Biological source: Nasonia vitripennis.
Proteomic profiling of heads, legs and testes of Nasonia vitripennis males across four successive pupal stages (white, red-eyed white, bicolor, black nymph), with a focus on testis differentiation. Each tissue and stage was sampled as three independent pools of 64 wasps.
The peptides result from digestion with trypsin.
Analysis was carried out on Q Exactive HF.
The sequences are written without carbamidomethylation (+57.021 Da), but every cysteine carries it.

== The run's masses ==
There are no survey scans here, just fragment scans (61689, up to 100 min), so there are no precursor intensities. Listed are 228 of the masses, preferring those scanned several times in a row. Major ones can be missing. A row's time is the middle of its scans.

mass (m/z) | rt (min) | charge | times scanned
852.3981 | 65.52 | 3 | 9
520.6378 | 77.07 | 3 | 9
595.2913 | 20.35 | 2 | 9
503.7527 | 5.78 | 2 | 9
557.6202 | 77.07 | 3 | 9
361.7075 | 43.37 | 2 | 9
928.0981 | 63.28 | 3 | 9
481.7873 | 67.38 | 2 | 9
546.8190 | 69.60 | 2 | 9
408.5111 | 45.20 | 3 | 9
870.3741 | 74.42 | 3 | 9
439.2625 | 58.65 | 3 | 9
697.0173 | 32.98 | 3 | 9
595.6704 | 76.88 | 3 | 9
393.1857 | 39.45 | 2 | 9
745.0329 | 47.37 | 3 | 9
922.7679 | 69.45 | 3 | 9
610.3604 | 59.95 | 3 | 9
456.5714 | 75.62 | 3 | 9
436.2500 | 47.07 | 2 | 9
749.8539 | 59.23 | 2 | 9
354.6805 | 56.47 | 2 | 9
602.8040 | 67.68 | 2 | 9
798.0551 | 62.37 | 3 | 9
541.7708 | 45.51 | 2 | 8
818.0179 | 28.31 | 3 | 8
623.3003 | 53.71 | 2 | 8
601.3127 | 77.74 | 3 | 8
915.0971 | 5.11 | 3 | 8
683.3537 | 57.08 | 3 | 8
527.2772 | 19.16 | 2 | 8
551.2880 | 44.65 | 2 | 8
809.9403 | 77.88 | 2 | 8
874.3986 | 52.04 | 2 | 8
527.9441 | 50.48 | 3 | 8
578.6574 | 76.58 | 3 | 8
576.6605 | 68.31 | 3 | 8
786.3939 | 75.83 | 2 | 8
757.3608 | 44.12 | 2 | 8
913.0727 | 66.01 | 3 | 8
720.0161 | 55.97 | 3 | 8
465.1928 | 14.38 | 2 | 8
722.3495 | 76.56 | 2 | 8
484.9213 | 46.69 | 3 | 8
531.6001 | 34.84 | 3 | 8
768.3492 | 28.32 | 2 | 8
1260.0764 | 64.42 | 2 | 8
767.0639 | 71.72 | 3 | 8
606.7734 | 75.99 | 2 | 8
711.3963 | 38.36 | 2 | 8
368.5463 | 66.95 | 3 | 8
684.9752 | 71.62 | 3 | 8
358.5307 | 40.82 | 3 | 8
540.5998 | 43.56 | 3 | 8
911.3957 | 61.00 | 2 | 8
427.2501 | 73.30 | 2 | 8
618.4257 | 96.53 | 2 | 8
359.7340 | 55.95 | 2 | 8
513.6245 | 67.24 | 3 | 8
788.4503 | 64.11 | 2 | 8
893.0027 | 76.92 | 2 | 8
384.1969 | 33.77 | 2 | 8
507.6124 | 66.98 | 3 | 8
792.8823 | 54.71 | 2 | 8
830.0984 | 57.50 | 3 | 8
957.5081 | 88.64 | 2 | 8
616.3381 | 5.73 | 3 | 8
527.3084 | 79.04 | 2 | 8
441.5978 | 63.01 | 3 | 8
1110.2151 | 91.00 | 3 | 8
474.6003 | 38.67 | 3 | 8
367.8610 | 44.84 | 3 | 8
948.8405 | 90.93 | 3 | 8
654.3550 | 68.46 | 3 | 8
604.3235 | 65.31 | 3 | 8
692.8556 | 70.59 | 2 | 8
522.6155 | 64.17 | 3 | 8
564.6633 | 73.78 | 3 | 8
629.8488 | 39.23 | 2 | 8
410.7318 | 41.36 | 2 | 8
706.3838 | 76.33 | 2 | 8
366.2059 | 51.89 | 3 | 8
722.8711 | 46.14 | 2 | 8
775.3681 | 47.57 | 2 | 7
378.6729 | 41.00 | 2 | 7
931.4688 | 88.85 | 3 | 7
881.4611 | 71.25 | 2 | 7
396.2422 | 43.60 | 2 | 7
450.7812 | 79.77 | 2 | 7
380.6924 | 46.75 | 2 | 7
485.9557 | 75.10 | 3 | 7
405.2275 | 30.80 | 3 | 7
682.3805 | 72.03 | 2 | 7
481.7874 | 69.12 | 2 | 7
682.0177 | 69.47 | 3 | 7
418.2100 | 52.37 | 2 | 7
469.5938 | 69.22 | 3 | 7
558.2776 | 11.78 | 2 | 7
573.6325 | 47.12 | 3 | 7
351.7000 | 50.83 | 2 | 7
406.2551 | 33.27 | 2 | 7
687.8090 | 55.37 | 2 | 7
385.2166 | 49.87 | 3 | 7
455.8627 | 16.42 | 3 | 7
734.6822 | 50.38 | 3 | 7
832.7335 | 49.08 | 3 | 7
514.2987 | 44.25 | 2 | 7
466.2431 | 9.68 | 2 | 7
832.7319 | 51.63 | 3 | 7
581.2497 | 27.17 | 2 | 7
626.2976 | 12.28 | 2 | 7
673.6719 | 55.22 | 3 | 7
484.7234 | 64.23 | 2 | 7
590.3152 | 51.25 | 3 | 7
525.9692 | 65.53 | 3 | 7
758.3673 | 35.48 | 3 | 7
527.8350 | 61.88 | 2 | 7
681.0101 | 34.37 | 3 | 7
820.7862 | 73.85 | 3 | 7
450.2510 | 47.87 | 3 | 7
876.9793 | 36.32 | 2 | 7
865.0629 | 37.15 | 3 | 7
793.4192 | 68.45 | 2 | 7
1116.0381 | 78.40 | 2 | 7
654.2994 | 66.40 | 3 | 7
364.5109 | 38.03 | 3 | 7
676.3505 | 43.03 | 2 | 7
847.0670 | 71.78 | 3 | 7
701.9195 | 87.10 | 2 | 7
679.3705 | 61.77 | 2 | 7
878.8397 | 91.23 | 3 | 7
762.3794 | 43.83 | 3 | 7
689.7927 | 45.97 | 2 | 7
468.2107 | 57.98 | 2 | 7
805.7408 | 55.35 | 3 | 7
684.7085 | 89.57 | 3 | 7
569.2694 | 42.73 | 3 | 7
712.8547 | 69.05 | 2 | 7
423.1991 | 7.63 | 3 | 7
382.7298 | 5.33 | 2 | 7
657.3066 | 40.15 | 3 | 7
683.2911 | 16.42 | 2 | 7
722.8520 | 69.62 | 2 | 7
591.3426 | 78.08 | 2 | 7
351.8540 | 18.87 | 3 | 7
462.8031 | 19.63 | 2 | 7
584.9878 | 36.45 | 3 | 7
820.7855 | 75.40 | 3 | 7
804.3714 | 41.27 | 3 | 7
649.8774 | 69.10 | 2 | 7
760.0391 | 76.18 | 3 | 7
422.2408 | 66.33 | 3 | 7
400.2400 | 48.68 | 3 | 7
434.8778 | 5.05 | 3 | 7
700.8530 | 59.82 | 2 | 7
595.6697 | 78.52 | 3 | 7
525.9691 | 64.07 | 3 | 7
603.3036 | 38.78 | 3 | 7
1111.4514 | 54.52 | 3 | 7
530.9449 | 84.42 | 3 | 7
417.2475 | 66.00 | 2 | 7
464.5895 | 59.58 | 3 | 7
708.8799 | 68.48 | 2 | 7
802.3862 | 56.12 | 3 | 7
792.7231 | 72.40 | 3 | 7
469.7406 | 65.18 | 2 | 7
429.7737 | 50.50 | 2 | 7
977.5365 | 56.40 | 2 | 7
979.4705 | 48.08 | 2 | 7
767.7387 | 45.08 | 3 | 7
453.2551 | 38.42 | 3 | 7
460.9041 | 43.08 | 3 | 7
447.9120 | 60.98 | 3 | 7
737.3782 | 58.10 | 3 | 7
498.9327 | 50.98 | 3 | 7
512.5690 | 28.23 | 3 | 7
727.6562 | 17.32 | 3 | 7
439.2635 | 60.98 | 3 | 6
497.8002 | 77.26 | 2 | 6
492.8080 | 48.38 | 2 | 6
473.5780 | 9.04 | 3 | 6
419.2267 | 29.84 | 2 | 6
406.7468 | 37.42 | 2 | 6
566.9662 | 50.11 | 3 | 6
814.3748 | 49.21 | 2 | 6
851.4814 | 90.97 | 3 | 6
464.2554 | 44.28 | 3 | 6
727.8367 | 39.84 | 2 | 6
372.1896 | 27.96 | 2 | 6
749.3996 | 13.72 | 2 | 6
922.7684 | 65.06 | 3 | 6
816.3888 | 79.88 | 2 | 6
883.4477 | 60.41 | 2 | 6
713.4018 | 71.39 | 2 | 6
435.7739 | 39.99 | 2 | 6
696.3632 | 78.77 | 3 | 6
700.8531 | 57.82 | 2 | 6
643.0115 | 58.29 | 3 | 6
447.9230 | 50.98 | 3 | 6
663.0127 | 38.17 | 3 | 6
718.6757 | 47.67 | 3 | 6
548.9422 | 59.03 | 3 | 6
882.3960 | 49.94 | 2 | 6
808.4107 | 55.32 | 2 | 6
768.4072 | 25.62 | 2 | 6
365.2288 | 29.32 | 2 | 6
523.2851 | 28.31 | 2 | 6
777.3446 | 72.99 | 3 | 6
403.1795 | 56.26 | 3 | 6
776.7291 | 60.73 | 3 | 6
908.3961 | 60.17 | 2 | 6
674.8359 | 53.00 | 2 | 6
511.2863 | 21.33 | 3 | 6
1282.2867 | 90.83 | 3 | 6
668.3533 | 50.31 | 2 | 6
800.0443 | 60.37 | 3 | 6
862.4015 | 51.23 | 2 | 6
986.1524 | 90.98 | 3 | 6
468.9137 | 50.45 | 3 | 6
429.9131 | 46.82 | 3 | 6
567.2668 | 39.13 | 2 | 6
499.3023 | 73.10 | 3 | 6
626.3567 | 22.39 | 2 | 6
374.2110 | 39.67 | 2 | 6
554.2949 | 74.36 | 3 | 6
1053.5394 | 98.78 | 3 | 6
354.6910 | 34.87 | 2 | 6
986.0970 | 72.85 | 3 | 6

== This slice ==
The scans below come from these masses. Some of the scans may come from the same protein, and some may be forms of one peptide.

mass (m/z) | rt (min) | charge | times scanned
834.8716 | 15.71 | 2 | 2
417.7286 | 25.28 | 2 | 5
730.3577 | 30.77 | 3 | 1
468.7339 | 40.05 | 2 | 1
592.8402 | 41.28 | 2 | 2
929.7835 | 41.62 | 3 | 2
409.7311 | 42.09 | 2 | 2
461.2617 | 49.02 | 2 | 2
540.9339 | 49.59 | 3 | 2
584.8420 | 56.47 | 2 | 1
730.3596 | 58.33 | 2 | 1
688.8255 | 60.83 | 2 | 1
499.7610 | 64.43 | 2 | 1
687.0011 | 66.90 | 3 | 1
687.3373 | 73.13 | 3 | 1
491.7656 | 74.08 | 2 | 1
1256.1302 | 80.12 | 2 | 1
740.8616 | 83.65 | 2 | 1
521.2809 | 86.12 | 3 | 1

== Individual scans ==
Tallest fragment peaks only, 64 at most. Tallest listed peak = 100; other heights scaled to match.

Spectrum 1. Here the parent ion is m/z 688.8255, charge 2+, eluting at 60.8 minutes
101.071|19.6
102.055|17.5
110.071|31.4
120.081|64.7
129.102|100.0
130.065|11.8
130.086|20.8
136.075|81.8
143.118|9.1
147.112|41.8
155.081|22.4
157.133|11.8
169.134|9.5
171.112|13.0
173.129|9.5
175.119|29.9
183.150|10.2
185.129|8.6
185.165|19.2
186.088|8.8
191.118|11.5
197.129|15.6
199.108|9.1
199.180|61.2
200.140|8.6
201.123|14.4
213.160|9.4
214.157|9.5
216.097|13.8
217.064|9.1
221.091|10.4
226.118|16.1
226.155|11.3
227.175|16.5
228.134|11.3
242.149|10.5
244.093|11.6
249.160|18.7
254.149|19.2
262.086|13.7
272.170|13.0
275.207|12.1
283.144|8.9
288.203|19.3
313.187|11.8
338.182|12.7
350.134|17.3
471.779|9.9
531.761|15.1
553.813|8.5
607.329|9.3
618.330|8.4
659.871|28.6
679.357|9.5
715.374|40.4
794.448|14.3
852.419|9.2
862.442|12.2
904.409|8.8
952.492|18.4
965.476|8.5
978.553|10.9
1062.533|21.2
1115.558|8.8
Top hit: M(ox)NYSEAIEYLK
Probability: 90%
Also possible: none in contention
From: Asparagine--tRNA ligase, cytoplasmic (100117945, A0A7M7Q0Y8)
Peak annotations: 129.102 = y1-H2O, 136.075 = imm. Y, 147.112 = y1, 130.086 = y1-NH3, 952.492 = y8, 102.055 = imm. E, 262.086 = b2, 1115.558 = y9

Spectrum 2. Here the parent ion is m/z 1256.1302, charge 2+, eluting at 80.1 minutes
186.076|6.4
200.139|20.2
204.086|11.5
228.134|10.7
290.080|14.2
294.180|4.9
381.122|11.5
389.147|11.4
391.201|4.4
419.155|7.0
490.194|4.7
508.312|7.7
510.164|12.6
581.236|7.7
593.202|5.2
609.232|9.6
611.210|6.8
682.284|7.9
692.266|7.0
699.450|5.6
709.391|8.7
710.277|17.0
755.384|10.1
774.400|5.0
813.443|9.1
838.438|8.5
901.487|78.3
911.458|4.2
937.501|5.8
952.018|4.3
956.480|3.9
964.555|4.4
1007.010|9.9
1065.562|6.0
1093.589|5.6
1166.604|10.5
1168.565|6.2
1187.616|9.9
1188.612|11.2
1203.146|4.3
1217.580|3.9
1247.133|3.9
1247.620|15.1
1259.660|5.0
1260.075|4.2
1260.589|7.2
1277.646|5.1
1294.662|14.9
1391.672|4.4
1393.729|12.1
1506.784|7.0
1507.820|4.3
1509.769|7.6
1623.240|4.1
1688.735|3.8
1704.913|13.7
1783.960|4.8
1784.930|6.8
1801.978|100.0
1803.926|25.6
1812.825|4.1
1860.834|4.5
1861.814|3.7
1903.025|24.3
Top hit: GYCEVTPPTLVQTQVEGGSTLFK
Probability: 99%
Also possible: none in contention
From: Asparagine--tRNA ligase, cytoplasmic (100117945, A0A7M7Q0Y8)
Peak annotations: 1801.978 = y17, 901.487 = y17^2+, 1903.025 = y18, 200.139 = internal-VQ-CO, 710.277 = b6, 1247.620 = precursor-NH3^2+, 1294.662 = y12, 290.080 = internal-CE, 1704.913 = y16, 510.164 = b4, 1393.729 = y13, 381.122 = b3, 389.147 = internal-CEV, 228.134 = internal-VQ, 1166.604 = y11, 609.232 = b5, 709.391 = y7, 838.438 = y8, 682.284 = a6, 508.312 = y4, 581.236 = a5, 692.266 = b6-H2O, 1784.930 = y17-NH3, 1065.562 = y10, 937.501 = y9, 1277.646 = y12-NH3, 294.180 = y2, 1783.960 = y17-H2O, 490.194 = internal-CEVT, 952.018 = y18^2+, 1247.133 = precursor-H2O^2+, 1217.580 = b11

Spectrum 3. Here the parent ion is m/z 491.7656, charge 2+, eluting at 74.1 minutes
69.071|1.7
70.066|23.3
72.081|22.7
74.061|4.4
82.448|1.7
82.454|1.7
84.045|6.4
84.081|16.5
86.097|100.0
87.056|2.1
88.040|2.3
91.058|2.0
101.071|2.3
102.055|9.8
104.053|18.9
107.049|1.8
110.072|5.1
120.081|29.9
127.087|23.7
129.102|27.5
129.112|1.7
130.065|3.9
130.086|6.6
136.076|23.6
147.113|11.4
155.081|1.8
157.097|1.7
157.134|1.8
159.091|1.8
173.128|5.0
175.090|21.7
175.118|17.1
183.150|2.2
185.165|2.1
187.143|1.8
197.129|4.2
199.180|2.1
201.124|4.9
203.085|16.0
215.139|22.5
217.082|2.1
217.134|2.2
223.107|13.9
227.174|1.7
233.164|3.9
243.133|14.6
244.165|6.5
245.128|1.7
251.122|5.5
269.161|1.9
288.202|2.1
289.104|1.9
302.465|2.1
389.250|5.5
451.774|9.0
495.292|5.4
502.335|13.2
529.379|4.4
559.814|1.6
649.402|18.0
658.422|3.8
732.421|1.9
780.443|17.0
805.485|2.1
Top hit: AMMFITLR
Probability: 99%
Also possible: none in contention
From: Asparagine--tRNA ligase, cytoplasmic (100117945, A0A7M7Q0Y8)
Peak annotations: 86.097 = imm. L/I, 120.081 = imm. F, 215.139 = internal-IT, 175.090 = a2, 104.053 = imm. M, 649.402 = y5, 175.118 = y1, 780.443 = y6, 203.085 = b2, 502.335 = y4, 389.250 = y3, 74.061 = imm. T, 197.129 = internal-IT-H2O, 288.202 = y2, 187.143 = internal-IT-CO, 129.112 = imm. R

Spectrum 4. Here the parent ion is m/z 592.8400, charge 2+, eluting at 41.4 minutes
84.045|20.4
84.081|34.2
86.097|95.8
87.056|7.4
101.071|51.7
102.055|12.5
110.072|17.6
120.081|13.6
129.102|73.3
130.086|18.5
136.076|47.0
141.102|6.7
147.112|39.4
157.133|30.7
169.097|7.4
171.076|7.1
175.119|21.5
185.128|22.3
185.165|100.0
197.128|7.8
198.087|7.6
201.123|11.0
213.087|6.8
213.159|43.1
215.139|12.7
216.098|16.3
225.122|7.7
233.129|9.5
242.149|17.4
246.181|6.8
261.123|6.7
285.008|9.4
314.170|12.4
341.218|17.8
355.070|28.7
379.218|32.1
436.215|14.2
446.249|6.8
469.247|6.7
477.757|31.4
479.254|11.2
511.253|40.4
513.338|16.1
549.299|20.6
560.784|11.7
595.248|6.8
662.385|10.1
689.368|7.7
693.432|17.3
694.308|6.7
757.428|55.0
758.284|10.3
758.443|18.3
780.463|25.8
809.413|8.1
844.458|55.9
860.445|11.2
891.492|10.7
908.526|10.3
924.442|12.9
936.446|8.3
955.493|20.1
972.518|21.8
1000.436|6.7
Top hit: VLQSPM(ox)GPLVK
Probability: 99%
Also possible: none in contention
From: Asparagine--tRNA ligase, cytoplasmic (100117945, A0A7M7Q0Y8)
Peak annotations: 185.165 = a2, 86.097 = imm. L/I, 129.102 = y1-H2O, 844.458 = y8, 757.428 = y7, 101.071 = imm. Q, 213.159 = b2, 147.112 = y1, 84.081 = imm. K-NH3, 379.218 = y7^2+, 477.757 = y9-H2O^2+, 780.463 = y8-CH4SO, 972.518 = y9, 84.045 = imm. Q-NH3, 955.493 = y9-NH3, 130.086 = y1-NH3, 341.218 = b3, 242.149 = internal-LQ, 693.432 = y7-CH4SO, 216.098 = internal-QS, 513.338 = y5, 198.087 = internal-QS-H2O, 246.181 = y2
Likely co-fragmented peptide: YPDM(ox)ILSSSR, 2+, precursor 592.79. Ions: 175.119 = y1, 261.123 = b2, 436.215 = y4, 549.299 = y5, 662.385 = y6, 809.413 = y7, 924.442 = y8

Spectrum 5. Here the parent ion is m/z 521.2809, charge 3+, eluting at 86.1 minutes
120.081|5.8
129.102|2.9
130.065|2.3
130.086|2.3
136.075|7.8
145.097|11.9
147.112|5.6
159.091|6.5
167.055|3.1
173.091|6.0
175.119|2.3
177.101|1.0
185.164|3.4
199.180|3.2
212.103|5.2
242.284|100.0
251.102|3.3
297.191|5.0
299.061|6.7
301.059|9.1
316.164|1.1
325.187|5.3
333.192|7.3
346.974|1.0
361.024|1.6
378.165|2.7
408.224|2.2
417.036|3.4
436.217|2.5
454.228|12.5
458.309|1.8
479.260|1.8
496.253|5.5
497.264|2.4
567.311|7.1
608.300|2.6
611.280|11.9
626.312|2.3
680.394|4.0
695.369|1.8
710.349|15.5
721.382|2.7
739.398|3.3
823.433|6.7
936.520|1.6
Top hit: TAPGGLELLVDYWK
Probability: 99%
Also possible: none in contention
From: Asparagine--tRNA ligase, cytoplasmic (100117945, A0A7M7Q0Y8)
Peak annotations: 710.349 = y5, 454.228 = internal-PGGLE, 145.097 = a2, 611.280 = y4, 136.075 = imm. Y, 333.192 = y2, 567.311 = internal-PGGLEL, 823.433 = y6, 159.091 = imm. W, 173.091 = b2, 147.112 = y1, 496.253 = y3, 325.187 = internal-PGGL, 212.103 = internal-PGG, 739.398 = b8, 129.102 = y1-H2O, 721.382 = b8-H2O, 378.165 = internal-VDY, 608.300 = b7-H2O, 497.264 = b6, 626.312 = b7, 130.086 = y1-NH3, 695.369 = y12^2+, 479.260 = b6-H2O, 936.520 = y7, 316.164 = y2-NH3

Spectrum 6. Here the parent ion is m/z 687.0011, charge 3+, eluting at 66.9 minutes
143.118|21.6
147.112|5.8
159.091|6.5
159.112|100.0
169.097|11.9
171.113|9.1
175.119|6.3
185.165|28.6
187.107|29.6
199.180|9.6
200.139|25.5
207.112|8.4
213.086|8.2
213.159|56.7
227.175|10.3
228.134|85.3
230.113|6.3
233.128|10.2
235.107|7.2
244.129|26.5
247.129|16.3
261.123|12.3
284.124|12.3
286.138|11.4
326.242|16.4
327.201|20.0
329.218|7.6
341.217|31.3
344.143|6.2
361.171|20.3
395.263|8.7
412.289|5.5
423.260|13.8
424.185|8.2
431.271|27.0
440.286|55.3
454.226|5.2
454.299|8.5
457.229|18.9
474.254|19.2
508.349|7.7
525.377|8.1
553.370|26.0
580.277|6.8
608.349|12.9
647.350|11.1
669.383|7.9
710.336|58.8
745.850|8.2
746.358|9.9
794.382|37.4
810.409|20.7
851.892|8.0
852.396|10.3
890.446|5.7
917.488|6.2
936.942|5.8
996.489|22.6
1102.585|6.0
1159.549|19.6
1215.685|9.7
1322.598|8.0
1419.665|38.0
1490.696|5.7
Top hit: SVGIDPAPYYWYTDQRK
Probability: 99%
Also possible: none in contention
From: Asparagine--tRNA ligase, cytoplasmic (100117945, A0A7M7Q0Y8)
Peak annotations: 159.112 = a2, 710.336 = y10^2+, 1419.665 = y10, 794.382 = y12^2+, 187.107 = b2, 431.271 = y3, 244.129 = b3, 996.489 = y7, 810.409 = y6, 1159.549 = y8, 284.124 = internal-DPA, 169.097 = b2-H2O, 286.138 = internal-GID, 647.350 = y5, 852.396 = y13^2+ isotope, 746.358 = y11^2+ isotope, 745.850 = y11^2+, 424.185 = internal-PYY, 1322.598 = y9, 851.892 = y13^2+, 580.277 = y8^2+, 159.091 = imm. W, 147.112 = y1, 936.942 = y15^2+, 1490.696 = y11, 454.226 = b5-H2O

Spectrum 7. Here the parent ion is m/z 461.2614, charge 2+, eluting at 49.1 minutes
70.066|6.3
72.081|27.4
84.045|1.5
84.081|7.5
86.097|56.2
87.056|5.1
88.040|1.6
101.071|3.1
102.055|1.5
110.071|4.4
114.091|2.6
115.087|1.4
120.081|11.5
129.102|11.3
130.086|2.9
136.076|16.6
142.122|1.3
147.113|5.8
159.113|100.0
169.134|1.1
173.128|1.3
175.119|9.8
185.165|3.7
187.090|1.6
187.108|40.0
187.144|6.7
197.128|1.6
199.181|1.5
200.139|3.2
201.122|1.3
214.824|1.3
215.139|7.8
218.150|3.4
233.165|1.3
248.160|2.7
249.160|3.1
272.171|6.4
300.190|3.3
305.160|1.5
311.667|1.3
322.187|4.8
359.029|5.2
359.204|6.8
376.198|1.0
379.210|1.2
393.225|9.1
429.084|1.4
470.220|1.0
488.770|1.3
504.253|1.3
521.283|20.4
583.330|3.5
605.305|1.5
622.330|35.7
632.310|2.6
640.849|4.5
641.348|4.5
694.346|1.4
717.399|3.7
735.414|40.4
Top hit: SVLTQAFR
Probability: 99%
Also possible: none in contention
From: Asparagine--tRNA ligase, cytoplasmic (100117945, A0A7M7Q0Y8)
Peak annotations: 159.113 = a2, 86.097 = imm. L/I, 735.414 = y6, 187.108 = b2, 622.330 = y5, 72.081 = imm. V, 521.283 = y4, 120.081 = imm. F, 175.119 = y1, 393.225 = y3, 215.139 = internal-LT, 359.204 = y6-H2O^2+, 187.144 = internal-LT-CO, 322.187 = y2, 717.399 = y6-H2O, 300.190 = b3, 101.071 = imm. Q, 197.128 = internal-LT-H2O, 84.045 = imm. Q-NH3, 305.160 = y2-NH3, 605.305 = y5-NH3, 504.253 = y4-NH3, 311.667 = y5^2+, 376.198 = y3-NH3

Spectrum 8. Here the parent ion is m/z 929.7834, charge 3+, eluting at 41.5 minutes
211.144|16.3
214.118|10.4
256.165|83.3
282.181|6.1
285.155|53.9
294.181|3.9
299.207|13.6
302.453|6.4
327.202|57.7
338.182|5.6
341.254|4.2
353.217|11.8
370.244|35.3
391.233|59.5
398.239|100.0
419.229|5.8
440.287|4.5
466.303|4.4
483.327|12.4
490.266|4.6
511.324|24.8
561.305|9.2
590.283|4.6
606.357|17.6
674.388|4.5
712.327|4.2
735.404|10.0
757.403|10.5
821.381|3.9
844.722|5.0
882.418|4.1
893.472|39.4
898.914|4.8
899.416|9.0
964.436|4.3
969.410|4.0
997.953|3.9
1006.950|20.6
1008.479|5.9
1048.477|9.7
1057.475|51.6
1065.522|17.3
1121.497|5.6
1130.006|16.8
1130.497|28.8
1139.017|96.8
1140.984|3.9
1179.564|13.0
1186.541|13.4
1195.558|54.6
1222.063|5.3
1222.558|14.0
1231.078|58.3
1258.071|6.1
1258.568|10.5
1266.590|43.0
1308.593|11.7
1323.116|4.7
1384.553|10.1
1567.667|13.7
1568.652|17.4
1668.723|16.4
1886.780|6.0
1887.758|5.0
Top hit: AAIAAIYTSEKTGSDENGDGTESKPFK
Probability: 99%
Also possible: none in contention
From: Asparagine--tRNA ligase, cytoplasmic (100117945, A0A7M7Q0Y8)
Peak annotations: 398.239 = b5, 1139.017 = y21^2+, 256.165 = b3, 391.233 = y3, 1231.078 = y23^2+, 327.202 = b4, 1195.558 = y22^2+, 1057.475 = y20^2+, 1266.590 = y24^2+, 893.472 = y8, 370.244 = a5, 1130.497 = y21-NH3^2+, 511.324 = b6, 1006.950 = y19^2+, 606.357 = y5, 1065.522 = y10, 1130.006 = y21-H2O^2+, 1668.723 = y16, 1222.558 = y23-NH3^2+, 1567.667 = y15, 299.207 = a4, 1186.541 = y22-H2O^2+, 1179.564 = y11, 483.327 = a6, 1308.593 = y12, 1258.568 = y24-NH3^2+ isotope, 735.404 = y6, 1048.477 = y10-NH3, 899.416 = y17^2+ isotope, 1258.071 = y24-NH3^2+, 419.229 = internal-AAIY, 1222.063 = y23-H2O^2+, 898.914 = y17^2+, 1323.116 = y25^2+, 590.283 = y11^2+, 674.388 = b7, 712.327 = y13^2+, 882.418 = y25^3+, 294.181 = y2, 997.953 = y19-H2O^2+

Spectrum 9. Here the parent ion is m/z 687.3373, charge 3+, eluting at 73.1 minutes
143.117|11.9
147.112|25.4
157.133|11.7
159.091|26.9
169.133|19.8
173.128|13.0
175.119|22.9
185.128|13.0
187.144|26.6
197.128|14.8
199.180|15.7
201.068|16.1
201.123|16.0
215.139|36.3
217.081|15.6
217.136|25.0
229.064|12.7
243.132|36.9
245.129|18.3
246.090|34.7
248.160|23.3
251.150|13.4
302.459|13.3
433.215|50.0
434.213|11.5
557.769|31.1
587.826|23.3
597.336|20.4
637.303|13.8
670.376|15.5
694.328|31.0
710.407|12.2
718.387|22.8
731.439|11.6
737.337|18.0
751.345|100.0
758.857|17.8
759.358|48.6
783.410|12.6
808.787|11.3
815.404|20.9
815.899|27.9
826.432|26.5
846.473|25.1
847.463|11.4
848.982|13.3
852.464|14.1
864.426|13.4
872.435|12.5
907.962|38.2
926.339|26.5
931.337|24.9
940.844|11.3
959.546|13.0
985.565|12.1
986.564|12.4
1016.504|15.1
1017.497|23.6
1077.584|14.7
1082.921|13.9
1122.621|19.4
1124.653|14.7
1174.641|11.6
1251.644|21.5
Top hit: MNYSEAIEYLKENNITK
Probability: 99%
Also possible: none in contention
From: Asparagine--tRNA ligase, cytoplasmic (100117945, A0A7M7Q0Y8)
Peak annotations: 907.962 = y15^2+, 246.090 = b2, 826.432 = y14^2+, 147.112 = y1, 846.473 = y7, 248.160 = y2, 718.387 = y6, 1251.644 = y10, 1122.621 = y9, 959.546 = y8, 229.064 = b2-NH3

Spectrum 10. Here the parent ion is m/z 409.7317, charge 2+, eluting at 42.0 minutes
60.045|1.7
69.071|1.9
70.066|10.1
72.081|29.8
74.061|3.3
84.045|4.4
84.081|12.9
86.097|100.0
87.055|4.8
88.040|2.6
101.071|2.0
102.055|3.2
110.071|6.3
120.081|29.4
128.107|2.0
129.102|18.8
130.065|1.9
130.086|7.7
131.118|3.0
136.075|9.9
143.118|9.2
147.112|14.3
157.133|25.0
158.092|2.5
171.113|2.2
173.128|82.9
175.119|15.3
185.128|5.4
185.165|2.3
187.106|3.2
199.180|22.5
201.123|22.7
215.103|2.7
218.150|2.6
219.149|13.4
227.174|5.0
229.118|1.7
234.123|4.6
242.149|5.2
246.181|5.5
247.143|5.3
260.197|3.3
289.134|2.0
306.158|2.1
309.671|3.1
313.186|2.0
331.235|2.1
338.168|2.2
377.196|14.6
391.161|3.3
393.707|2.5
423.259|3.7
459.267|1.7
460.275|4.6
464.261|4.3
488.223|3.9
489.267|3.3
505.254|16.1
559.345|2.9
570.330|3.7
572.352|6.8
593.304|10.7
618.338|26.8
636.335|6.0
Top hit: SILQAMR
Probability: 99%
Also possible: none in contention
From: Asparagine--tRNA ligase, cytoplasmic (100117945, A0A7M7Q0Y8)
Peak annotations: 86.097 = imm. L/I, 173.128 = a2, 618.338 = y5, 201.123 = b2, 199.180 = internal-IL-CO, 505.254 = y4, 175.119 = y1, 377.196 = y3, 242.149 = internal-LQ, 227.174 = internal-IL, 84.045 = imm. Q-NH3, 488.223 = y4-NH3, 309.671 = y5^2+, 158.092 = y1-NH3, 306.158 = y2, 289.134 = y2-NH3, 313.186 = internal-LQA, 101.071 = imm. Q, 60.045 = a1

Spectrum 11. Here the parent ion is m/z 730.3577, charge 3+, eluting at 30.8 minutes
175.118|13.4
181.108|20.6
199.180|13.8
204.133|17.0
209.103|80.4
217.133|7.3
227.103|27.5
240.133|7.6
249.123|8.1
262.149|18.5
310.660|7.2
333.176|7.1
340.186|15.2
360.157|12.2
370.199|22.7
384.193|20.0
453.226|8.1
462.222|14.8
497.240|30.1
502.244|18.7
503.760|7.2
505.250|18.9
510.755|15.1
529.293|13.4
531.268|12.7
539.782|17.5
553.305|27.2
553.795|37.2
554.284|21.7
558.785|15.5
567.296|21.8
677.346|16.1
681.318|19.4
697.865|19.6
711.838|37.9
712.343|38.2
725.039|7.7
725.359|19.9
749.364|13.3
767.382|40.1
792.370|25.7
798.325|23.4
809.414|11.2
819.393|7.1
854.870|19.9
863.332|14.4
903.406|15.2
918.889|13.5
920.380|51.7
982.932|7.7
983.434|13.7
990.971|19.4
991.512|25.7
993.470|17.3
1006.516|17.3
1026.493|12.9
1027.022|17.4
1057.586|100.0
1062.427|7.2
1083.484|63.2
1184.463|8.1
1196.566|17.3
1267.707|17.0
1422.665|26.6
Top hit: HAGKEPFPEIYQDSKEEGK
Probability: 99%
Also possible: none in contention
From: Asparagine--tRNA ligase, cytoplasmic (100117945, A0A7M7Q0Y8)
Peak annotations: 209.103 = b2, 1083.484 = y9, 767.382 = b7, 712.343 = y12^2+ isotope, 711.838 = y12^2+, 497.240 = b9^2+, 227.103 = internal-EP, 1422.665 = y12, 792.370 = y7, 181.108 = a2, 384.193 = b7^2+, 990.971 = y17^2+, 505.250 = b5-H2O, 993.470 = b9, 1196.566 = y10, 204.133 = y2, 677.346 = y6, 340.186 = internal-PEI, 903.406 = y8-NH3, 462.222 = y4, 749.364 = b7-H2O, 1026.493 = y18^2+, 310.660 = b6^2+, 333.176 = y3

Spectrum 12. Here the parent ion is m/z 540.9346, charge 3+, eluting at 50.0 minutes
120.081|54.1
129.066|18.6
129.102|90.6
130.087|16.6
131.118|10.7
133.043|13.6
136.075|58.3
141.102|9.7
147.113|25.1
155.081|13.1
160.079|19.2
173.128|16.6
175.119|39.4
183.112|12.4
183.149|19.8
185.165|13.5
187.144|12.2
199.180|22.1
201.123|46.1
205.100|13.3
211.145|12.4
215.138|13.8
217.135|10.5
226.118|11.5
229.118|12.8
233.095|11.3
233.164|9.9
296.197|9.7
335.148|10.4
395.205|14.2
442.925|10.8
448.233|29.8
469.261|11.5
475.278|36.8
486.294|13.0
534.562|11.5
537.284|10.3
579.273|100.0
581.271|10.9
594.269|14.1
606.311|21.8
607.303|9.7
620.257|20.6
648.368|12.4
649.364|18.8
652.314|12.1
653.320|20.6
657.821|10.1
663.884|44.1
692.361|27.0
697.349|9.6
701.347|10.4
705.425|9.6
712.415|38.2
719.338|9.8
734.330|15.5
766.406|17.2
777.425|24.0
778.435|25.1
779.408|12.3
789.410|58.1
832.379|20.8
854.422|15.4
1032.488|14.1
Top hit: MTDKINEPIMLCR
Probability: 99%
Also possible: none in contention
From: Asparagine--tRNA ligase, cytoplasmic (100117945, A0A7M7Q0Y8)
Peak annotations: 579.273 = y4, 789.410 = y6, 175.119 = y1, 448.233 = y3, 692.361 = y5, 832.379 = b7, 395.205 = y6^2+, 1032.488 = y8, 133.043 = imm. C(cam), 205.100 = a2, 233.095 = b2, 335.148 = y2

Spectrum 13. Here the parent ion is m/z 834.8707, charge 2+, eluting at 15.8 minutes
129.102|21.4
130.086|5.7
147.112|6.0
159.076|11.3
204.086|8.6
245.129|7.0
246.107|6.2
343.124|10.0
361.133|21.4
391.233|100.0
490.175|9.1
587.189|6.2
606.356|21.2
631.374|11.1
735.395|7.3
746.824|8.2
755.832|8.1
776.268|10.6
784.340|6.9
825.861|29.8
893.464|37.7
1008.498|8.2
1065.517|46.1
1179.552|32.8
Compared with scan 8, the neutral mass is about 1118.60 Da lighter. The peaks in common include that scan's y3, y5, y6, y8, y10 and y11.
Top hit: TGSDENGDGTESKPFK
Probability: 99%
Also possible: none in contention
From: Asparagine--tRNA ligase, cytoplasmic (100117945, A0A7M7Q0Y8)
Peak annotations: 391.233 = y3, 1065.517 = y10, 893.464 = y8, 1179.552 = y11, 825.861 = precursor-H2O^2+, 361.133 = b4, 129.102 = y1-H2O, 606.356 = y5, 159.076 = b2, 776.268 = b8, 343.124 = b4-H2O, 490.175 = b5, 746.824 = y14-H2O^2+, 1008.498 = y9, 755.832 = y14^2+, 735.395 = y6, 245.129 = internal-PF, 784.340 = y15^2+, 246.107 = b3, 587.189 = b6-NH3, 147.112 = y1, 130.086 = y1-NH3

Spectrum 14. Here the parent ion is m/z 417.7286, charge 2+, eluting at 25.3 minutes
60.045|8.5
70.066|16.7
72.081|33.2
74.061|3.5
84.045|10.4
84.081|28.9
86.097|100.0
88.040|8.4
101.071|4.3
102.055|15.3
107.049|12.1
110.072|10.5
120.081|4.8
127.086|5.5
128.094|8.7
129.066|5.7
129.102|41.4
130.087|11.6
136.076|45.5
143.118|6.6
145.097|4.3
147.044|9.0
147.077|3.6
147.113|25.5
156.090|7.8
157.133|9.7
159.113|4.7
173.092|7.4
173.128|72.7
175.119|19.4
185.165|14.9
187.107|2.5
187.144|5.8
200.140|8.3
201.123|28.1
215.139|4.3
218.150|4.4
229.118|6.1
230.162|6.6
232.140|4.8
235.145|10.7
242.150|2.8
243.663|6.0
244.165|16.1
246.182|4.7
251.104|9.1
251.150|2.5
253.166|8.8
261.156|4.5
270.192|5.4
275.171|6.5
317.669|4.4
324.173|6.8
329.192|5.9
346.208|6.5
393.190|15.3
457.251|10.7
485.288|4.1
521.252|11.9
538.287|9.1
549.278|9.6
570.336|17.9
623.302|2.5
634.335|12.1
Compared with scan 10, this peptide measures about 15.99 Da heavier. Recurring here: scan 10's b2 and y1. Moved by the same mass, divided by the ion's charge: scan 10's y3 to 393.190, y4 to 521.252, y5 to 634.335, y5^2+ to 317.669.
Top hit: SILQAM(ox)R
Probability: 90%
Also possible: none in contention
From: Asparagine--tRNA ligase, cytoplasmic (100117945, A0A7M7Q0Y8)
Peak annotations: 86.097 = imm. L/I, 173.128 = a2, 201.123 = b2, 175.119 = y1, 570.336 = y5-CH4SO, 393.190 = y3, 634.335 = y5, 521.252 = y4, 457.251 = y4-CH4SO, 84.045 = imm. Q-NH3, 60.045 = a1, 329.192 = y3-CH4SO, 317.669 = y5^2+, 101.071 = imm. Q

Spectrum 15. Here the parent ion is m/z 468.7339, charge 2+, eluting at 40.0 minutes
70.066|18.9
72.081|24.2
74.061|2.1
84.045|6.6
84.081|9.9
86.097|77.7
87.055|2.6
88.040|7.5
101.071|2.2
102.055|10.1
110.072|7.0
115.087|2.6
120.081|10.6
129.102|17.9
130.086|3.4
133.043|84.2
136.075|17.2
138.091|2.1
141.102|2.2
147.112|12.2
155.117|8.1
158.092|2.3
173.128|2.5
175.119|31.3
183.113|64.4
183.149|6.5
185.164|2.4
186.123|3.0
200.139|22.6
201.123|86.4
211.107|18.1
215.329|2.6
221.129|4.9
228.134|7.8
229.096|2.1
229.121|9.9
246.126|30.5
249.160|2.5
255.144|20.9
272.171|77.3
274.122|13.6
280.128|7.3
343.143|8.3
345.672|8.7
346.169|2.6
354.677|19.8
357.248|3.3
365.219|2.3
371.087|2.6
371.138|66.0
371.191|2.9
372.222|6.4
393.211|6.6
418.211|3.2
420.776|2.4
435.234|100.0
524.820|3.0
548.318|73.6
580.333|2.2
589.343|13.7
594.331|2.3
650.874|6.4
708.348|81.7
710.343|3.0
Top hit: EVCLYPR
Probability: 99%
Also possible: none in contention
From: Asparagine--tRNA ligase, cytoplasmic (100117945, A0A7M7Q0Y8)
Peak annotations: 435.234 = y3, 201.123 = a2, 133.043 = imm. C(cam), 708.348 = y5, 86.097 = imm. L/I, 272.171 = y2, 548.318 = y4, 371.138 = b3-H2O, 175.119 = y1, 246.126 = internal-CL-CO, 72.081 = imm. V, 255.144 = y2-NH3, 354.677 = y5^2+, 70.066 = imm. P, 211.107 = b2-H2O, 136.075 = imm. Y, 274.122 = internal-CL, 102.055 = a1, 229.121 = b2, 84.045 = imm. E-H2O, 418.211 = y3-NH3, 346.169 = y5-NH3^2+, 158.092 = y1-NH3

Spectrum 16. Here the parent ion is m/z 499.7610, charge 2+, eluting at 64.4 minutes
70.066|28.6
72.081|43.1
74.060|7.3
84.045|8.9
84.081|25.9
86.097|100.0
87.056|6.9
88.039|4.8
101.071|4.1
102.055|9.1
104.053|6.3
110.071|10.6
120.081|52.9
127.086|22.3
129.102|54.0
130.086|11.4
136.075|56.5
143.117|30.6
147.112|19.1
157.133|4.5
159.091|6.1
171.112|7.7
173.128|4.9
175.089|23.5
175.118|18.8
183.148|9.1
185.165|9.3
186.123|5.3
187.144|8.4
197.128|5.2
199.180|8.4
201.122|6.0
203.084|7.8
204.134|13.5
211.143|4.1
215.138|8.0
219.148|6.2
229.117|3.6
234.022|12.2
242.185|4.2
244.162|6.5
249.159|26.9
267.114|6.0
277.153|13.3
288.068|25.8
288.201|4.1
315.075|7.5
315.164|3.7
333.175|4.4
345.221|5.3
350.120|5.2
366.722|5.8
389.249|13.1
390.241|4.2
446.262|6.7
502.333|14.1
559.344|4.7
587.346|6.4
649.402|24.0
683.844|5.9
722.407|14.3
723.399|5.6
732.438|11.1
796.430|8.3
Compared with scan 3, this peptide measures about 15.99 Da heavier. Shared peaks include scan 3's b2, y1, y2, y3, y4 and y5. Shifted by that mass: scan 3's y6 to 796.430.
Top hit: AMM(ox)FITLR
Probability: 99%
Also possible: none in contention
From: Asparagine--tRNA ligase, cytoplasmic (100117945, A0A7M7Q0Y8)
Peak annotations: 86.097 = imm. L/I, 120.081 = imm. F, 649.402 = y5, 175.089 = a2, 175.118 = y1, 502.333 = y4, 389.249 = y3, 732.438 = y6-CH4SO, 796.430 = y6, 203.084 = b2, 74.060 = imm. T, 104.053 = imm. M, 350.120 = b3, 288.201 = y2
Likely co-fragmented peptide: YLYLLEGK, 2+, precursor 499.78. Ions: 147.112 = y1, 204.134 = y2, 277.153 = b2, 333.175 = y3, 446.262 = y4, 559.344 = y5, 722.407 = y6

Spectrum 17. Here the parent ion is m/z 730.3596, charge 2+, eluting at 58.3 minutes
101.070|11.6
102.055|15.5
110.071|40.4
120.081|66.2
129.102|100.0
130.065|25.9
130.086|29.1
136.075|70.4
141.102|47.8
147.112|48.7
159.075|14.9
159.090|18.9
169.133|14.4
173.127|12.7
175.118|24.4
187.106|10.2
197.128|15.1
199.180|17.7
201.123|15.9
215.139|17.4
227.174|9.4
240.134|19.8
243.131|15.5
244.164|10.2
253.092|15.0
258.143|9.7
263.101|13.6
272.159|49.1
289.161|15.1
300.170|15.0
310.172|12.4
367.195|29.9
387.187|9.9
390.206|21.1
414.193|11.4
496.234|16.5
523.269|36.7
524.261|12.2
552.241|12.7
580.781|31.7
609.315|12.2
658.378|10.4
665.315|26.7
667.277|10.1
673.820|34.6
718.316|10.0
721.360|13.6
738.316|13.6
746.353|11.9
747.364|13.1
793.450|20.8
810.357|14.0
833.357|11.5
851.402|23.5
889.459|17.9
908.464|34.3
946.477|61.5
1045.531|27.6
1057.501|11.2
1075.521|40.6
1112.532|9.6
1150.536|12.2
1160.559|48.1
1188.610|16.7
Top hit: IWDHDALLEGYK
Probability: 90%
Also possible: none in contention
From: Asparagine--tRNA ligase, cytoplasmic (100117945, A0A7M7Q0Y8)
Peak annotations: 129.102 = y1-H2O, 136.075 = imm. Y, 946.477 = b8-H2O, 147.112 = y1, 1160.559 = y10, 1075.521 = b9-H2O, 110.071 = imm. H, 523.269 = y9^2+, 673.820 = y11^2+, 908.464 = y8, 580.781 = y10^2+, 367.195 = y3, 130.086 = y1-NH3, 1045.531 = y9, 665.315 = y11-NH3^2+, 851.402 = b7, 793.450 = y7, 159.090 = imm. W, 199.180 = internal-LL-CO, 215.139 = internal-LE-CO, 496.234 = y4, 243.131 = internal-LE, 102.055 = imm. E, 300.170 = b2, 253.092 = internal-DH, 721.360 = precursor-H2O^2+, 738.316 = b6, 310.172 = y2, 1150.536 = b10, 609.315 = y5, 667.277 = b5, 227.174 = internal-LL

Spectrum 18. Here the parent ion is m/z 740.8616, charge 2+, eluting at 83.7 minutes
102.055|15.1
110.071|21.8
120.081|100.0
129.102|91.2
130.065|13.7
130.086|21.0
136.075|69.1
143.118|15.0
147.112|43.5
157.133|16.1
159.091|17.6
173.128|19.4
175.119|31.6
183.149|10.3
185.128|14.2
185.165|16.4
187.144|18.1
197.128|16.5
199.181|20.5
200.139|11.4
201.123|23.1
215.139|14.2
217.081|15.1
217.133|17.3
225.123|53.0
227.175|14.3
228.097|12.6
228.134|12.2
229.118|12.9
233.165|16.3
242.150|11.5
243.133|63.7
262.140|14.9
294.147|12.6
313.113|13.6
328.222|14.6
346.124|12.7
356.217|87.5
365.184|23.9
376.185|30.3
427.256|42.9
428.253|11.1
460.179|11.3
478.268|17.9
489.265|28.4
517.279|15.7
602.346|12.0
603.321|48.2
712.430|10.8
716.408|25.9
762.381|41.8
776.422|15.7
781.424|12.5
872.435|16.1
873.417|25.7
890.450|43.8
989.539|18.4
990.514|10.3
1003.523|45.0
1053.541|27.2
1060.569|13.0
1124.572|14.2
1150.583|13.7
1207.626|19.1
Top hit: DGTGFLQCILNDK
Probability: 99%
Also possible: none in contention
From: Asparagine--tRNA ligase, cytoplasmic (100117945, A0A7M7Q0Y8)
Peak annotations: 120.081 = imm. F, 129.102 = y1-H2O, 1003.523 = y8, 890.450 = y7, 147.112 = y1, 762.381 = y6, 376.185 = y3, 489.265 = y4, 873.417 = y7-NH3, 130.086 = y1-NH3, 1207.626 = y10, 872.435 = y7-H2O, 262.140 = y2, 1150.583 = y9, 313.113 = b4-H2O, 602.346 = y5, 460.179 = b5-H2O

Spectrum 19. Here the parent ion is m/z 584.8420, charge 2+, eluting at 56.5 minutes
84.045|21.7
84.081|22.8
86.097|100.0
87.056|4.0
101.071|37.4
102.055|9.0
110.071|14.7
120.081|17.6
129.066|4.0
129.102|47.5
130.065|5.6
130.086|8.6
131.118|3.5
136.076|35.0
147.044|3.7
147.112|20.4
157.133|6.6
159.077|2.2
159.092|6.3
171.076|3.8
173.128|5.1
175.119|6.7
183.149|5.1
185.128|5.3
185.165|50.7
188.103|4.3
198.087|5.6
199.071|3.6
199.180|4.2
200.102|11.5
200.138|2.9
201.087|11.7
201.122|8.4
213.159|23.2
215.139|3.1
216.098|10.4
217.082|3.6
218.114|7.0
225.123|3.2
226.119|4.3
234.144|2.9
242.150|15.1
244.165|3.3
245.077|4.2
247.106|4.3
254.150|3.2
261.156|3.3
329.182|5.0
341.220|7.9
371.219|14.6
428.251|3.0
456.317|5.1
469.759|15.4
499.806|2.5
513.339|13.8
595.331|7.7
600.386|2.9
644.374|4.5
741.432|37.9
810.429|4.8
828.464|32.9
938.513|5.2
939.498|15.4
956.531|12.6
Compared with scan 4, the neutral mass is about 16.00 Da lighter. Recurring here: that scan's b2, b3, y1 and y5. Moved by the same mass, divided by the ion's charge: that scan's y7 to 741.432, y7^2+ to 371.219, y8 to 828.464, y9 to 956.531.
Top hit: VLQSPMGPLVK
Probability: 99%
Also possible: none in contention
From: Asparagine--tRNA ligase, cytoplasmic (100117945, A0A7M7Q0Y8)
Peak annotations: 86.097 = imm. L/I, 185.165 = a2, 129.102 = y1-H2O, 741.432 = y7, 101.071 = imm. Q, 828.464 = y8, 213.159 = b2, 84.081 = imm. K-NH3, 84.045 = imm. Q-NH3, 147.112 = y1, 939.498 = y9-NH3, 469.759 = y9-H2O^2+, 242.150 = internal-LQ, 371.219 = y7^2+, 513.339 = y5, 956.531 = y9, 216.098 = internal-QS, 130.086 = y1-NH3, 341.220 = b3, 595.331 = internal-PMGPLV, 198.087 = internal-QS-H2O, 938.513 = y9-H2O, 456.317 = y4, 329.182 = internal-LQS, 810.429 = b8, 644.374 = y6, 188.103 = internal-QS-CO, 428.251 = b4

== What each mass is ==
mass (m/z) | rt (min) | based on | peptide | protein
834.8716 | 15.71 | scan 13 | TGSDENGDGTESKPFK | Asparagine--tRNA ligase, cytoplasmic (A0A7M7Q0Y8)
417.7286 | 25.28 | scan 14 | SILQAM(ox)R | Asparagine--tRNA ligase, cytoplasmic (A0A7M7Q0Y8)
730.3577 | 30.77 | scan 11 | HAGKEPFPEIYQDSKEEGK | Asparagine--tRNA ligase, cytoplasmic (A0A7M7Q0Y8)
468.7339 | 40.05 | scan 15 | EVCLYPR | Asparagine--tRNA ligase, cytoplasmic (A0A7M7Q0Y8)
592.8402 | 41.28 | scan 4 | VLQSPM(ox)GPLVK | Asparagine--tRNA ligase, cytoplasmic (A0A7M7Q0Y8)
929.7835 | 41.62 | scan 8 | AAIAAIYTSEKTGSDENGDGTESKPFK | Asparagine--tRNA ligase, cytoplasmic (A0A7M7Q0Y8)
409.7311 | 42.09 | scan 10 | SILQAMR | Asparagine--tRNA ligase, cytoplasmic (A0A7M7Q0Y8)
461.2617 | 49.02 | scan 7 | SVLTQAFR | Asparagine--tRNA ligase, cytoplasmic (A0A7M7Q0Y8)
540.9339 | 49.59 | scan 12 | MTDKINEPIMLCR | Asparagine--tRNA ligase, cytoplasmic (A0A7M7Q0Y8)
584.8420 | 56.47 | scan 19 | VLQSPMGPLVK | Asparagine--tRNA ligase, cytoplasmic (A0A7M7Q0Y8)
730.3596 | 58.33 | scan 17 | IWDHDALLEGYK | Asparagine--tRNA ligase, cytoplasmic (A0A7M7Q0Y8)
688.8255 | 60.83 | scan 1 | M(ox)NYSEAIEYLK | Asparagine--tRNA ligase, cytoplasmic (A0A7M7Q0Y8)
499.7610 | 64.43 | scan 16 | AMM(ox)FITLR | Asparagine--tRNA ligase, cytoplasmic (A0A7M7Q0Y8)
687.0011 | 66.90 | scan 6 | SVGIDPAPYYWYTDQRK | Asparagine--tRNA ligase, cytoplasmic (A0A7M7Q0Y8)
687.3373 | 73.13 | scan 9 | MNYSEAIEYLKENNITK | Asparagine--tRNA ligase, cytoplasmic (A0A7M7Q0Y8)
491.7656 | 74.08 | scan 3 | AMMFITLR | Asparagine--tRNA ligase, cytoplasmic (A0A7M7Q0Y8)
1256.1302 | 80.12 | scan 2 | GYCEVTPPTLVQTQVEGGSTLFK | Asparagine--tRNA ligase, cytoplasmic (A0A7M7Q0Y8)
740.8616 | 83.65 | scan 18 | DGTGFLQCILNDK | Asparagine--tRNA ligase, cytoplasmic (A0A7M7Q0Y8)
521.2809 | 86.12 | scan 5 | TAPGGLELLVDYWK | Asparagine--tRNA ligase, cytoplasmic (A0A7M7Q0Y8)

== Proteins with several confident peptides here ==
- Scans 1, 2, 3, 4, 5, 6, 7, 8, 9, 10, 11, 12, 13, 14, 15, 16, 17, 18 and 19: 16 peptides of Asparagine--tRNA ligase, cytoplasmic (100117945, A0A7M7Q0Y8). These scans cover residues 8-60, 150-170, 200-213, 257-264, 271-293, 372-382, 398-414, 434-446, 486-514 and 542-548 of its 555 residues.